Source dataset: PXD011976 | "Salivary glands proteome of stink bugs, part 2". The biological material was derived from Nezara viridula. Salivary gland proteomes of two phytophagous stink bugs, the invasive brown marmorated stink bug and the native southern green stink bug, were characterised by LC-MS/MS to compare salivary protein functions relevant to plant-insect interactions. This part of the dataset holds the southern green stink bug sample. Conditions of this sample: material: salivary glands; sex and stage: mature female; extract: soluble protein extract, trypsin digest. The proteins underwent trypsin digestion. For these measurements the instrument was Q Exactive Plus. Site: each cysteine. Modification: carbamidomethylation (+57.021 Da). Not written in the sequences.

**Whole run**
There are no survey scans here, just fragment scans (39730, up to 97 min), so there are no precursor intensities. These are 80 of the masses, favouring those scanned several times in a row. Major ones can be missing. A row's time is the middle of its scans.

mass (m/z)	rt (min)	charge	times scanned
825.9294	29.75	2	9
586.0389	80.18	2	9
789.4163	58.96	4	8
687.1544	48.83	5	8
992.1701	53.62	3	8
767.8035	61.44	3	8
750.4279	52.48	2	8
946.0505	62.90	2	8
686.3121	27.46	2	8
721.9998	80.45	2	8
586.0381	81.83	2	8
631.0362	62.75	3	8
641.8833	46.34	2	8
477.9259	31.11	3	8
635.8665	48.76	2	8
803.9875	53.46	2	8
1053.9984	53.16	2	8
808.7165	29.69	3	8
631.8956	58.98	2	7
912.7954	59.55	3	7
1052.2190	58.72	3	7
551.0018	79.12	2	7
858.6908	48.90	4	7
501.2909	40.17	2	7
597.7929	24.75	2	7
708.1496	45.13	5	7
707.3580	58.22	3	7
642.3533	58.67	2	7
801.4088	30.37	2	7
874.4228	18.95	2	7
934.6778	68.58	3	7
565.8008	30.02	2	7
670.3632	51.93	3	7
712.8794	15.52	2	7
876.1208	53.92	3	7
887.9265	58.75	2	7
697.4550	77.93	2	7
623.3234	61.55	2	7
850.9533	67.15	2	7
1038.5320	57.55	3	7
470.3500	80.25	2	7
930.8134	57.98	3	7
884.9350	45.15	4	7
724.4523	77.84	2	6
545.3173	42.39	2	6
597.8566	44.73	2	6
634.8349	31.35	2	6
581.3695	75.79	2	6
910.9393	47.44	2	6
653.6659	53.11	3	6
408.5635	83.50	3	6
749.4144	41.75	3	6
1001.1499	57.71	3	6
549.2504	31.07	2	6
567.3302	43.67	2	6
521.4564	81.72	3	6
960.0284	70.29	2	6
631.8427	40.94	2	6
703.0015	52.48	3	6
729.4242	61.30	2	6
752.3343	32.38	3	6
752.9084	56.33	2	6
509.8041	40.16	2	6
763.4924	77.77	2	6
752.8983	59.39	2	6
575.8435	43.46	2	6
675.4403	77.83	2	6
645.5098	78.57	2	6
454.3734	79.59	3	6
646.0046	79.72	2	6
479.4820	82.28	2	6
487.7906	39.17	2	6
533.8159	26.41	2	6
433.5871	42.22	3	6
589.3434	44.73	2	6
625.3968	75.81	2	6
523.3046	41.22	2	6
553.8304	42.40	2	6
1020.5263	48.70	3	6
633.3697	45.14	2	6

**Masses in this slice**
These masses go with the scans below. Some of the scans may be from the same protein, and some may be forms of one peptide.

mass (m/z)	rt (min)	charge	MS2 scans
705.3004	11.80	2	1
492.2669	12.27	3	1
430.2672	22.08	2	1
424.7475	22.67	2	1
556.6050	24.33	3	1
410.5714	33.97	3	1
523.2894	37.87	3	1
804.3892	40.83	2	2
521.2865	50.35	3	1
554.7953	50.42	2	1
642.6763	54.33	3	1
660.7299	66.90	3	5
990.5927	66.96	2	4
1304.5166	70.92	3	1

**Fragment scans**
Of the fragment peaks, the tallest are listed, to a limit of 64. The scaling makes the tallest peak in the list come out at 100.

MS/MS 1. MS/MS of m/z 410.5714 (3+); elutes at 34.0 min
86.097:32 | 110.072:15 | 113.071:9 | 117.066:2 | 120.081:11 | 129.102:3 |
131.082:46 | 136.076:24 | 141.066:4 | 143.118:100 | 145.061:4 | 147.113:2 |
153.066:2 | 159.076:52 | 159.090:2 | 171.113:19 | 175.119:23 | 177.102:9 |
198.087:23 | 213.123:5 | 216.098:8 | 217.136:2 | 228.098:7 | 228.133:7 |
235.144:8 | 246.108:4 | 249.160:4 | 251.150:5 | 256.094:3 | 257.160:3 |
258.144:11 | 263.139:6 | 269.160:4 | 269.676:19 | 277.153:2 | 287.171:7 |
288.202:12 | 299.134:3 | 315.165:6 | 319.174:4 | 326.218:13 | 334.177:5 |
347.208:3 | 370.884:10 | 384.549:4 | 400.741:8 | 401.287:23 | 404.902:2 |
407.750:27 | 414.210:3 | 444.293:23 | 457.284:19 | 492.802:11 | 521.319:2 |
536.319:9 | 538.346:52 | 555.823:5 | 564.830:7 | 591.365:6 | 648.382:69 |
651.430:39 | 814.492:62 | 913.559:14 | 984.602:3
Labelled peaks:
y1 +R 175.119
y2 +L 288.202
y3 +L 401.287
y4 +H 538.346
y4++ 269.676
y5 +L 651.430
y5++ 326.218
y6 +Y 814.492
y6++ 407.750
y7 +V 913.559
y7++ 457.284
y8 +A 984.602
y8++ 492.802
y9++ +S 536.319
y10++ +G 564.830
b2 +TG 159.076
b3 +S 246.108
y4-NH3 521.319
y10-H2O++ 555.823
b2-H2O 141.066
b3-H2O 228.098
b4-H2O 299.134
a2 131.082
internal GS-CO 117.066
internal GS 145.061
internal GSA-H2O 198.087
internal GSA 216.098
internal VY-CO 235.144
internal YL-CO 249.160
internal LH 251.150
internal SAV 258.144
internal VY 263.139
internal YL 277.153
internal GSAV 315.165
internal AVY 334.177
internal YLH 414.210
Imm-L/I 86.097
Imm-H 110.072
Imm-Y 136.076
Proposed peptide: TGSAVYLHLLR
Confidence: secure
Source protein: Ubiquitin carboxyl-terminal hydrolase (NEZAVI_LOCUS6695, A0A9P0H709)
Probably co-isolated: GIGFGIVR (2+, m/z 409.75): b2 171.113, b3 228.133, y4 444.293, y5 591.365, y6 648.382

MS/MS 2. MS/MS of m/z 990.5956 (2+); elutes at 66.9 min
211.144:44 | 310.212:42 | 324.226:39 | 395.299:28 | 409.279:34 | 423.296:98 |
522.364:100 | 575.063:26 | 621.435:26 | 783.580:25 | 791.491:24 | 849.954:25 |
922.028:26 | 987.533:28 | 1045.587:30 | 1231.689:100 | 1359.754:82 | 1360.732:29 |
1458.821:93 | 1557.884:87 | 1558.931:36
Labelled peaks:
y11 1045.587
y13 +SV 1231.689
y14 +Q 1359.754
y15 +V 1458.821
y16 +V 1557.884
b2 +LP 211.144
b3 +L 324.226
b4 +V 423.296
b5 +V 522.364
b6 +V 621.435
a4 395.299
internal PLV 310.212
internal PLVV 409.279
Proposed peptide: LPLVVVQSVEGVLAASSALK
Confidence: probable
Source protein: Ubiquitin carboxyl-terminal hydrolase (NEZAVI_LOCUS6695, A0A9P0H709)

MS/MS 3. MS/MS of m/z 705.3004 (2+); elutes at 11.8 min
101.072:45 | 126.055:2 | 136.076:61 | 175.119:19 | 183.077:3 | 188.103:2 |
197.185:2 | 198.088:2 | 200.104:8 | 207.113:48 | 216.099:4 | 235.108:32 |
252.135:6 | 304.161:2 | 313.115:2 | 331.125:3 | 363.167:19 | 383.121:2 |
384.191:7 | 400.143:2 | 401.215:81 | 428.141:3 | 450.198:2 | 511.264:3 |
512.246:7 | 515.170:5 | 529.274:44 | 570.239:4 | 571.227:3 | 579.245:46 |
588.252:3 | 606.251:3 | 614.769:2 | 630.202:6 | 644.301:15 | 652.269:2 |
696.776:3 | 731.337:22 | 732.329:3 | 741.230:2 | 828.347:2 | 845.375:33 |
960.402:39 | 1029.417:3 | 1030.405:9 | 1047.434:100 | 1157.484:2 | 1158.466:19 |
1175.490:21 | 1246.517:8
Labelled peaks:
y1 +R 175.119
y2 +E 304.161
y3 +P 401.215
y4 +Q 529.274
y5 +D 644.301
y6 +S 731.337
y7 +N 845.375
y8 +D 960.402
y9 +S 1047.434
y10 +Q 1175.490
y10++ 588.252
b2 +YA 235.108
b3 +Q 363.167
b4 +S 450.198
y3-NH3 384.191
y4-H2O 511.264
y4-NH3 512.246
y7-NH3 828.347
y9-H2O 1029.417
y9-NH3 1030.405
y10-H2O 1157.484
y10-NH3 1158.466
y10-H2O++ 579.245
y11-H2O++ 614.769
a2 207.113
internal QS-CO 188.103
internal QS-H2O 198.088
internal AQ 200.104
internal QS 216.099
internal QSD-H2O 313.115
internal QSD 331.125
Imm-Q 101.072
Imm-Y 136.076
Proposed peptide: YAQSDNSDQPER
Confidence: secure
Source protein: Ubiquitin carboxyl-terminal hydrolase (NEZAVI_LOCUS6695, A0A9P0H709)

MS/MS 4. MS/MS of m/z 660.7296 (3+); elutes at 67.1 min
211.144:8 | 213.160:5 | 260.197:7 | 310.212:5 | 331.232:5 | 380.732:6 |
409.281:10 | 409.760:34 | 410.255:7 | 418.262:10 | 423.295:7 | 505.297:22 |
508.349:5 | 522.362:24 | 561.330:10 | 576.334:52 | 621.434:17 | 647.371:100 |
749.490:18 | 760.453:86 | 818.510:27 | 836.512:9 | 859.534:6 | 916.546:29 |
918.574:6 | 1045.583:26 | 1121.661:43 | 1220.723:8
Same neutral mass as scan 2, in a different charge state and at about the same time. Recurring here: scan 2's b2, b4, b5, b6 and y11.
Labelled peaks:
y2 +LK 260.197
y3 +A 331.232
y4 +S 418.262
y5 +S 505.297
y6 +A 576.334
y7 +A 647.371
y8 +L 760.453
y8++ 380.732
y9 +V 859.534
y10 +G 916.546
y11 +E 1045.583
b2 +LP 211.144
b4 +LV 423.295
b5 +V 522.362
b6 +V 621.434
b7 +Q 749.490
b8 +S 836.512
b11 +VEG 1121.661
b12 +V 1220.723
b8-H2O 818.510
b9-NH3 918.574
internal LV 213.160
internal PLV 310.212
internal PLVV 409.281
internal PLVVV 508.349
Proposed peptide: LPLVVVQSVEGVLAASSALK
Confidence: secure
Source protein: Ubiquitin carboxyl-terminal hydrolase (NEZAVI_LOCUS6695, A0A9P0H709)

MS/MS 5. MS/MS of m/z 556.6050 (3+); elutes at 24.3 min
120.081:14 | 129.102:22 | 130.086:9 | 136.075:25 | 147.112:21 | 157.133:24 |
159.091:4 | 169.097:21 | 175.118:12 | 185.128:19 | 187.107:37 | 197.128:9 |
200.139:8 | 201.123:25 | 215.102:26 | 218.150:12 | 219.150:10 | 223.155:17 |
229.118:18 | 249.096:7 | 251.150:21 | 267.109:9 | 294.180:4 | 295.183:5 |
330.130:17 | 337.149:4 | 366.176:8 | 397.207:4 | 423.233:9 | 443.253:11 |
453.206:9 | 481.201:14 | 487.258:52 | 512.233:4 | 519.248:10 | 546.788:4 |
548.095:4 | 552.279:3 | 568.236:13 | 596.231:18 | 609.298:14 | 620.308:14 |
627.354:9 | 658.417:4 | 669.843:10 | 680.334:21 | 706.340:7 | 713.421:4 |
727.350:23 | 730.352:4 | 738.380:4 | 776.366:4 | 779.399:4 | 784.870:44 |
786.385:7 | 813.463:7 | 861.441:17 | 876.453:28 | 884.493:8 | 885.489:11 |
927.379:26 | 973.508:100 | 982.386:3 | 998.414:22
Labelled peaks:
y1 +R 175.118
y3 +TF 423.233
y4 +E 552.279
y5 +G 609.298
y6 +A 680.334
y7 +V 779.399
y8 +P 876.453
y9 +P 973.508
y9++ 487.258
y11++ +EH 620.308
y12++ +V 669.843
y13++ +D 727.350
y14++ +D 784.870
b2 +VD 215.102
b3 +D 330.130
a2 187.107
internal PV 197.128
internal VE-CO 201.123
internal VE 229.118
internal EH-H2O 249.096
internal EH 267.109
internal PPV 294.180
internal VEH 366.176
internal DVEH 481.201
Imm-F 120.081
Proposed peptide: VDDVEHPPVAGETFR
Confidence: secure
Source protein: Ubiquitin carboxyl-terminal hydrolase (NEZAVI_LOCUS6695, A0A9P0H709)

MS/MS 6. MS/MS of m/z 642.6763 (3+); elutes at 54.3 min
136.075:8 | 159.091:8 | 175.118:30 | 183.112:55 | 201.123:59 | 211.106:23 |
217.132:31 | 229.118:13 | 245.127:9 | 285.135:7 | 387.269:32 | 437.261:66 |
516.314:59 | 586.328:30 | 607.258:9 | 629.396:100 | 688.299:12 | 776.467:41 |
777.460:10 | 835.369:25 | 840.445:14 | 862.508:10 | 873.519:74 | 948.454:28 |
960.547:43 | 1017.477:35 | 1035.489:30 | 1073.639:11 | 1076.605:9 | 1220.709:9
Labelled peaks:
y1 +R 175.118
y3 +VI 387.269
y4 +E 516.314
y5 +L 629.396
y6 +F 776.467
y7 +P 873.519
y7++ 437.261
y8 +S 960.547
y9 +L 1073.639
y10 +F 1220.709
b2 +EV 229.118
y14-H2O++ 840.445
b2-H2O 211.106
b6-H2O 688.299
b7-H2O 835.369
b8-H2O 948.454
b9-H2O 1035.489
a2 201.123
internal PF-CO 217.132
internal PF 245.127
internal HF 285.135
Proposed peptide: EVEPNHFLSPFLEVIR
Confidence: secure
Source protein: SEC7 domain-containing protein (NEZAVI_LOCUS13810, A0A9P0HP99)

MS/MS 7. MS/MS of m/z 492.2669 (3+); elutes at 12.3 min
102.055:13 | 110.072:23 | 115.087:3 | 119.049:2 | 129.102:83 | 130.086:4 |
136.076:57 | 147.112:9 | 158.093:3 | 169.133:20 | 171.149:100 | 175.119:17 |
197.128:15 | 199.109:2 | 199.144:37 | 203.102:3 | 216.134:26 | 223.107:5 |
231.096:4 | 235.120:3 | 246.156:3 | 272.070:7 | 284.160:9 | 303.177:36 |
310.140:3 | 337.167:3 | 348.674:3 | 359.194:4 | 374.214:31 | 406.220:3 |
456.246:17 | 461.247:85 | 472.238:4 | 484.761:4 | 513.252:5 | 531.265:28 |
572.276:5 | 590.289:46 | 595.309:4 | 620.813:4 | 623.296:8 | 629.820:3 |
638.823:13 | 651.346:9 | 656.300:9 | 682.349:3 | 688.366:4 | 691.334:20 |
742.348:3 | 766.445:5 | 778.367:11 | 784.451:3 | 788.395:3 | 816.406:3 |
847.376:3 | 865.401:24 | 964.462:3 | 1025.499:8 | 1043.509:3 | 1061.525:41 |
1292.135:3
Labelled peaks:
y1 +R 175.119
y2 +A 246.156
y3 +G 303.177
y4 +A 374.214
y5 +S 461.247
y6 +E 590.289
y7 +T 691.334
y8 +S 778.367
y9 +S 865.401
y10 +V 964.462
y11 +P 1061.525
y11++ 531.265
y12++ +K 595.309
y13++ +S 638.823
y14++ +V 688.366
b2 +VV 199.144
b8 784.451
y1-NH3 158.093
y6-H2O 572.276
y7-H2O++ 337.167
y11-H2O 1043.509
y13-H2O++ 629.820
b8-H2O 766.445
a2 171.149
internal PV-CO 169.133
internal PV 197.128
internal TE-CO 203.102
internal SK 216.134
internal TE 231.096
internal PVS 284.160
internal PVSST 472.238
Imm-E 102.055
Proposed peptide: VVSKPVSSTESAGAR
Confidence: secure
Source protein: SEC7 domain-containing protein (NEZAVI_LOCUS13810, A0A9P0HP99)

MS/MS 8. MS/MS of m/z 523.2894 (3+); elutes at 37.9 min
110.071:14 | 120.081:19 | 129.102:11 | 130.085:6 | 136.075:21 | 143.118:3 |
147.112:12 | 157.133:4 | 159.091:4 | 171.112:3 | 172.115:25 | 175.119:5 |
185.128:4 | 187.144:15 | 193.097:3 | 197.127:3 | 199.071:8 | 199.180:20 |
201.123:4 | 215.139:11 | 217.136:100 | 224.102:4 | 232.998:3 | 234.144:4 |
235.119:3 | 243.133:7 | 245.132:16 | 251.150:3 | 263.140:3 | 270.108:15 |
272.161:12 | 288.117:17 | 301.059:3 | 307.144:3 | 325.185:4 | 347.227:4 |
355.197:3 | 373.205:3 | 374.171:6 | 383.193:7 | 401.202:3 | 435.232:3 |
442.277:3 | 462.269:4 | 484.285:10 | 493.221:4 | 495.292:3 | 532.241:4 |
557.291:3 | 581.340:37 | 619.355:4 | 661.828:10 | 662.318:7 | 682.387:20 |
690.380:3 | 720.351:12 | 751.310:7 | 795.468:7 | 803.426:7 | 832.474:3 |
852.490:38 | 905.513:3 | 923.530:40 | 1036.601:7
Labelled peaks:
y1 +K 147.112
y2 +S 234.144
y3 +L 347.227
y4 +H 484.285
y5 +P 581.340
y6 +T 682.387
y7 +L 795.468
y8 +G 852.490
y9 +A 923.530
y9++ 462.269
y10 +I 1036.601
b2 +MI 245.132
b3 +E 374.171
b5 +SA 532.241
y1-H2O 129.102
y1-NH3 130.085
y9-H2O 905.513
a2 217.136
internal GL-CO 143.118
internal AI-CO 157.133
internal GL 171.112
internal AI 185.128
internal LT-CO 187.144
internal LT-H2O 197.127
internal LS 201.123
internal LT 215.139
internal PH 235.119
internal IE 243.133
internal HL 251.150
internal ESA-H2O 270.108
internal SAI 272.161
internal ESA 288.117
internal IESA 401.202
internal PHLS 435.232
Imm-H 110.071
Proposed peptide: MIESAIAGLTPHLSK
Confidence: secure
Source protein: Ubiquitin carboxyl-terminal hydrolase (NEZAVI_LOCUS6695, A0A9P0H709)

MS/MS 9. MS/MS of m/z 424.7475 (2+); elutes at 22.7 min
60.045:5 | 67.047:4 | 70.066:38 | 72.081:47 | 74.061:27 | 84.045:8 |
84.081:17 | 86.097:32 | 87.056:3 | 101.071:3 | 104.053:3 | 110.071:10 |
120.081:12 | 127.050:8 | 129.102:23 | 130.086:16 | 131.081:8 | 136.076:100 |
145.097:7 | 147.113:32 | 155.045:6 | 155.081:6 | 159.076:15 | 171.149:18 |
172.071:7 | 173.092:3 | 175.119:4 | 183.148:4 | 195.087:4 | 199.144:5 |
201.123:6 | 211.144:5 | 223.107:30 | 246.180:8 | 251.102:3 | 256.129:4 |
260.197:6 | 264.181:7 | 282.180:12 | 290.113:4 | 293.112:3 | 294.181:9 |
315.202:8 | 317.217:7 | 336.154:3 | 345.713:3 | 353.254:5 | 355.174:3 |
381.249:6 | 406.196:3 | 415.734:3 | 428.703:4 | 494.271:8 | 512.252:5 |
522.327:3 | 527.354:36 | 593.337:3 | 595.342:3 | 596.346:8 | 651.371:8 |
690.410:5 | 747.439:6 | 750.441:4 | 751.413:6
Labelled peaks:
y1 +K 147.113
y2 +V 246.180
y3 +A 317.217
y5 +PL 527.354
y5++ 264.181
y6++ +Y 345.713
y7 +G 747.439
b2 +TG 159.076
y1-H2O 129.102
y1-NH3 130.086
a1 74.061
a2 131.081
internal PL-CO 183.148
internal PL 211.144
internal PLA 282.180
internal PLAV 381.249
Imm-P 70.066
Imm-V 72.081
Imm-K-NH3 84.081
Imm-L/I 86.097
Imm-Y 136.076
Proposed peptide: TGYPLAVK
Confidence: secure
Source protein: Ubiquitin carboxyl-terminal hydrolase (NEZAVI_LOCUS6695, A0A9P0H709)

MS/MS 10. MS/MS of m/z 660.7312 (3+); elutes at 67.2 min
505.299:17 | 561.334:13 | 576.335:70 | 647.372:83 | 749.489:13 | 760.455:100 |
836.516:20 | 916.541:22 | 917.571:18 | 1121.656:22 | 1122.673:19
The same precursor as scan 4 and at about the same time. Shared peaks include scan 4's b7, b8, b11, y5, y6, y7, y8 and y10.
Labelled peaks:
y5 505.299
y6 +A 576.335
y7 +A 647.372
y8 +L 760.455
y10 +GV 916.541
b7 749.489
b8 +S 836.516
b11 +VEG 1121.656
b9-H2O 917.571
Proposed peptide: LPLVVVQSVEGVLAASSALK
Confidence: probable
Source protein: Ubiquitin carboxyl-terminal hydrolase (NEZAVI_LOCUS6695, A0A9P0H709)

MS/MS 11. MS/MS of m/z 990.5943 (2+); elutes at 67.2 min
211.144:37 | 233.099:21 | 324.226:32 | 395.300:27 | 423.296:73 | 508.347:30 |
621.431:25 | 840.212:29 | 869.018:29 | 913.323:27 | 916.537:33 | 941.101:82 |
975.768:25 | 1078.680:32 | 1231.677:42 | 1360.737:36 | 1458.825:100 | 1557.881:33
Same precursor as scan 2 and at about the same time. Recurring here: scan 2's b2, b3, b4, b6, y13, y15 and y16.
Labelled peaks:
y10 916.537
y13 +SVE 1231.677
y15 +VQ 1458.825
y16 +V 1557.881
b2 +LP 211.144
b3 +L 324.226
b4 +V 423.296
b6 +VV 621.431
a4 395.300
internal PLVVV 508.347
Proposed peptide: LPLVVVQSVEGVLAASSALK
Confidence: probable
Source protein: Ubiquitin carboxyl-terminal hydrolase (NEZAVI_LOCUS6695, A0A9P0H709)

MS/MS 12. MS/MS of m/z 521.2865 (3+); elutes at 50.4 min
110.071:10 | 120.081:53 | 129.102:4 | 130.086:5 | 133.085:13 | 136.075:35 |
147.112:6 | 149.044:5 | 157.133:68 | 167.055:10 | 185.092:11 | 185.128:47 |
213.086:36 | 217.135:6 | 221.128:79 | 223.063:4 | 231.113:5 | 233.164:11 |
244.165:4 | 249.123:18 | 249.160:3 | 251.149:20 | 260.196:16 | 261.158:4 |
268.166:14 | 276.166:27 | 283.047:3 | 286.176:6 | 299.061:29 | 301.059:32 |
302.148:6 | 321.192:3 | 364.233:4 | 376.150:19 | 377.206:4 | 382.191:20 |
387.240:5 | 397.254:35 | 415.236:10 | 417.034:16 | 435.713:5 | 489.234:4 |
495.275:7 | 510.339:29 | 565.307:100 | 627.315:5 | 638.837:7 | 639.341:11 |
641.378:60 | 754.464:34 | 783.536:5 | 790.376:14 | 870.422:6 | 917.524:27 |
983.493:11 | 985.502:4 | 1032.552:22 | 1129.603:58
Labelled peaks:
y1 +K 147.112
y2 +L 260.196
y3 +H 397.254
y4 +I 510.339
y5 +M 641.378
y5++ 321.192
y6 +L 754.464
y7 +Y 917.524
y8 +D 1032.552
y9 +P 1129.603
y9++ 565.307
y10++ +F 638.837
b2 +LA 185.128
b3 +T 286.176
y1-H2O 129.102
y1-NH3 130.086
b3-H2O 268.166
b4-H2O 415.236
b6-H2O 627.315
b7-H2O 790.376
a2 157.133
internal PD-CO 185.092
internal PD 213.086
internal TF-CO 221.128
internal TF-H2O 231.113
internal TF 249.123
internal IH 251.149
internal IHL 364.233
internal PDY 376.150
internal MIH 382.191
internal PDYL 489.234
internal LMIH 495.275
Imm-H 110.071
Imm-F 120.081
Imm-Y 136.075
Proposed peptide: LATFPDYLMIHLK
Confidence: secure
Source protein: Ubiquitin carboxyl-terminal hydrolase (NEZAVI_LOCUS6695, A0A9P0H709)

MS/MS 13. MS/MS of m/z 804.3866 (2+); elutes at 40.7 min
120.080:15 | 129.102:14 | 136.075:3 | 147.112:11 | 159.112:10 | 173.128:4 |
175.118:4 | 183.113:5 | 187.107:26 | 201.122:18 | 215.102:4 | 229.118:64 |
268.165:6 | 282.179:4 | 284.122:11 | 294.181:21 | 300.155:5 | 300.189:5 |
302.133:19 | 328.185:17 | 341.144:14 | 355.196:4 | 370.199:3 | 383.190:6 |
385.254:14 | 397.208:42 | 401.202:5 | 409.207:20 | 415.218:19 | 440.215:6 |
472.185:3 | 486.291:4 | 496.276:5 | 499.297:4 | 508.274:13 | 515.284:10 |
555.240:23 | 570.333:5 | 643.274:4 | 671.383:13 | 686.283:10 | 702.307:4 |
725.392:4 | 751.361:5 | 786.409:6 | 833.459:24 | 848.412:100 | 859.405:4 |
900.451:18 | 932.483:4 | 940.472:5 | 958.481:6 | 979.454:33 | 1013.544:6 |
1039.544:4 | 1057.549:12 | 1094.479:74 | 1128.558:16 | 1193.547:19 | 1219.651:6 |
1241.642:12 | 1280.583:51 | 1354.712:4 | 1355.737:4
Labelled peaks:
y1 +K 147.112
y2 +F 294.181
y3 +D 409.207
y4 +V 508.274
y6 +NE 751.361
y7 +P 848.412
y8 +M 979.454
y9 +D 1094.479
y10 +V 1193.547
y11 +S 1280.583
b2 +LD 229.118
b3 +V 328.185
b4 +S 415.218
y1-H2O 129.102
b4-H2O 397.208
b5-H2O 496.276
a2 201.122
a3 300.189
internal VS-CO 159.112
internal VS 187.107
internal DV 215.102
internal DVS-H2O 284.122
internal DVS 302.133
internal PNE 341.144
internal DVSV 401.202
internal PNEV 440.215
internal MPNE 472.185
internal PNEVD 555.240
internal PNEVDF 702.307
Imm-F 120.080
Proposed peptide: LDVSVDMPNEVDFK
Confidence: secure
Source protein: Ubiquitin carboxyl-terminal hydrolase (NEZAVI_LOCUS6695, A0A9P0H709)

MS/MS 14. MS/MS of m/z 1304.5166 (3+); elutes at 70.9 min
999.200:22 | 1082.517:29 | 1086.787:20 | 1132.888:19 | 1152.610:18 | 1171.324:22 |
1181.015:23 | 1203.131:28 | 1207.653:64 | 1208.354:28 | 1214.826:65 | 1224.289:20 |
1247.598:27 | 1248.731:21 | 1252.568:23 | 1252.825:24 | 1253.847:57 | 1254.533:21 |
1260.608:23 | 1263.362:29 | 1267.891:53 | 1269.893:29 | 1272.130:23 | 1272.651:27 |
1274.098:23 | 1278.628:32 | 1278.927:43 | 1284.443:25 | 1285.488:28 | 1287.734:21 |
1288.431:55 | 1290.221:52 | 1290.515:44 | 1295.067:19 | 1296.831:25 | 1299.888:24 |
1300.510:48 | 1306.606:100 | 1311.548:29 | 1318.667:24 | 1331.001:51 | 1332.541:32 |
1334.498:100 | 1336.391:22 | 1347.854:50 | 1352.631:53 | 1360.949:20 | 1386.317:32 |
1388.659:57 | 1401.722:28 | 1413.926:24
Labelled peaks: nothing assigned
Proposed peptide: not identified

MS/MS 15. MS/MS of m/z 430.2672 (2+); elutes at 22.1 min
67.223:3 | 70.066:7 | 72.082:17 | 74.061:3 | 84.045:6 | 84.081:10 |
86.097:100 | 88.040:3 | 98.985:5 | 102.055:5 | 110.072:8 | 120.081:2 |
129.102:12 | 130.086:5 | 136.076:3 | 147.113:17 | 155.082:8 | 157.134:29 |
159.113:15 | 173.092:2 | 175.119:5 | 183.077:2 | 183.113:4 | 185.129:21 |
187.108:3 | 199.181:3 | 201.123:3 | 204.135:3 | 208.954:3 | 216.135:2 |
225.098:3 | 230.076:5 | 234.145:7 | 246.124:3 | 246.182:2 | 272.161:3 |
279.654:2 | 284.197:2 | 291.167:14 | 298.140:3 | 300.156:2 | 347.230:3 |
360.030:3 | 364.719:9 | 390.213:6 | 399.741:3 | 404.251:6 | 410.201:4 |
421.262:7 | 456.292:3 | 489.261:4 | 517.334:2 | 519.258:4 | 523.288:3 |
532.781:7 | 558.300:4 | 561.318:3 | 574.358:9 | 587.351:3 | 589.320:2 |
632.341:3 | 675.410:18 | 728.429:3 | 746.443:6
Labelled peaks:
y1 +K 147.113
y2 +G 204.135
y3 +S 291.167
y4 +I 404.251
y5 +L 517.334
y6 +G 574.358
y7 +T 675.410
y8 +A 746.443
b2 +LA 185.129
y1-H2O 129.102
y1-NH3 130.086
y2-NH3 187.108
y8-H2O 728.429
y8-H2O++ 364.719
a2 157.134
p-H2O++ 421.262
internal AT-H2O 155.082
internal AT 173.092
internal IS-H2O 183.113
internal IS 201.123
internal TGL 272.161
internal GLI 284.197
Imm-T 74.061
Imm-K-NH3 84.081
Imm-L/I 86.097
Proposed peptide: LATGLISGK
Confidence: secure
Source protein: Ubiquitin carboxyl-terminal hydrolase (NEZAVI_LOCUS6695, A0A9P0H709)

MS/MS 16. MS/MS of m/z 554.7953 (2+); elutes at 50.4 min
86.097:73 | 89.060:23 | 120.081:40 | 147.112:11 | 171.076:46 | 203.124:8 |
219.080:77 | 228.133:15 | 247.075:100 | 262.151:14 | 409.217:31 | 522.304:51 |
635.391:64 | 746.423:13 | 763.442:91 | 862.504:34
Labelled peaks:
y2 +SR 262.151
y3 +F 409.217
y4 +L 522.304
y5 +L 635.391
y6 +Q 763.442
y7 +V 862.504
b2 +DM 247.075
y6-NH3 746.423
a2 219.080
internal VQ 228.133
Imm-L/I 86.097
Imm-F 120.081
Proposed peptide: DMVQLLFSR
Confidence: secure
Source protein: SEC7 domain-containing protein (NEZAVI_LOCUS13810, A0A9P0HP99)

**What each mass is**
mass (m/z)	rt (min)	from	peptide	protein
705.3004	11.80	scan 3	YAQSDNSDQPER	Ubiquitin carboxyl-terminal hydrolase (A0A9P0H709)
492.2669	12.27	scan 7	VVSKPVSSTESAGAR	SEC7 domain-containing protein (A0A9P0HP99)
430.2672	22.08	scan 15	LATGLISGK	Ubiquitin carboxyl-terminal hydrolase (A0A9P0H709)
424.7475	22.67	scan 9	TGYPLAVK	Ubiquitin carboxyl-terminal hydrolase (A0A9P0H709)
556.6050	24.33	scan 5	VDDVEHPPVAGETFR	Ubiquitin carboxyl-terminal hydrolase (A0A9P0H709)
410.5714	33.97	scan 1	TGSAVYLHLLR	Ubiquitin carboxyl-terminal hydrolase (A0A9P0H709)
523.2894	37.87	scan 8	MIESAIAGLTPHLSK	Ubiquitin carboxyl-terminal hydrolase (A0A9P0H709)
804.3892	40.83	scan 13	LDVSVDMPNEVDFK	Ubiquitin carboxyl-terminal hydrolase (A0A9P0H709)
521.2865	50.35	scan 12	LATFPDYLMIHLK	Ubiquitin carboxyl-terminal hydrolase (A0A9P0H709)
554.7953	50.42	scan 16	DMVQLLFSR	SEC7 domain-containing protein (A0A9P0HP99)
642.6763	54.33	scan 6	EVEPNHFLSPFLEVIR	SEC7 domain-containing protein (A0A9P0HP99)
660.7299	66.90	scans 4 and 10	LPLVVVQSVEGVLAASSALK	Ubiquitin carboxyl-terminal hydrolase (A0A9P0H709)
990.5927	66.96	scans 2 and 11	LPLVVVQSVEGVLAASSALK	Ubiquitin carboxyl-terminal hydrolase (A0A9P0H709)
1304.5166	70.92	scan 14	not assigned	-

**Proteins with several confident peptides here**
- Scans 1, 2, 3, 4, 5, 8, 9, 10, 11, 12, 13 and 15: 9 peptides of Ubiquitin carboxyl-terminal hydrolase (NEZAVI_LOCUS6695, A0A9P0H709). These scans cover residues 1-15, 65-75, 134-153, 235-242, 372-392, 539-551, 564-577 and 713-727 of its 788 residues.
- Scans 6, 7 and 16: 3 peptides of SEC7 domain-containing protein (NEZAVI_LOCUS13810, A0A9P0HP99). These scans cover residues 67-82, 196-204 and 1275-1289 of its 1832 residues.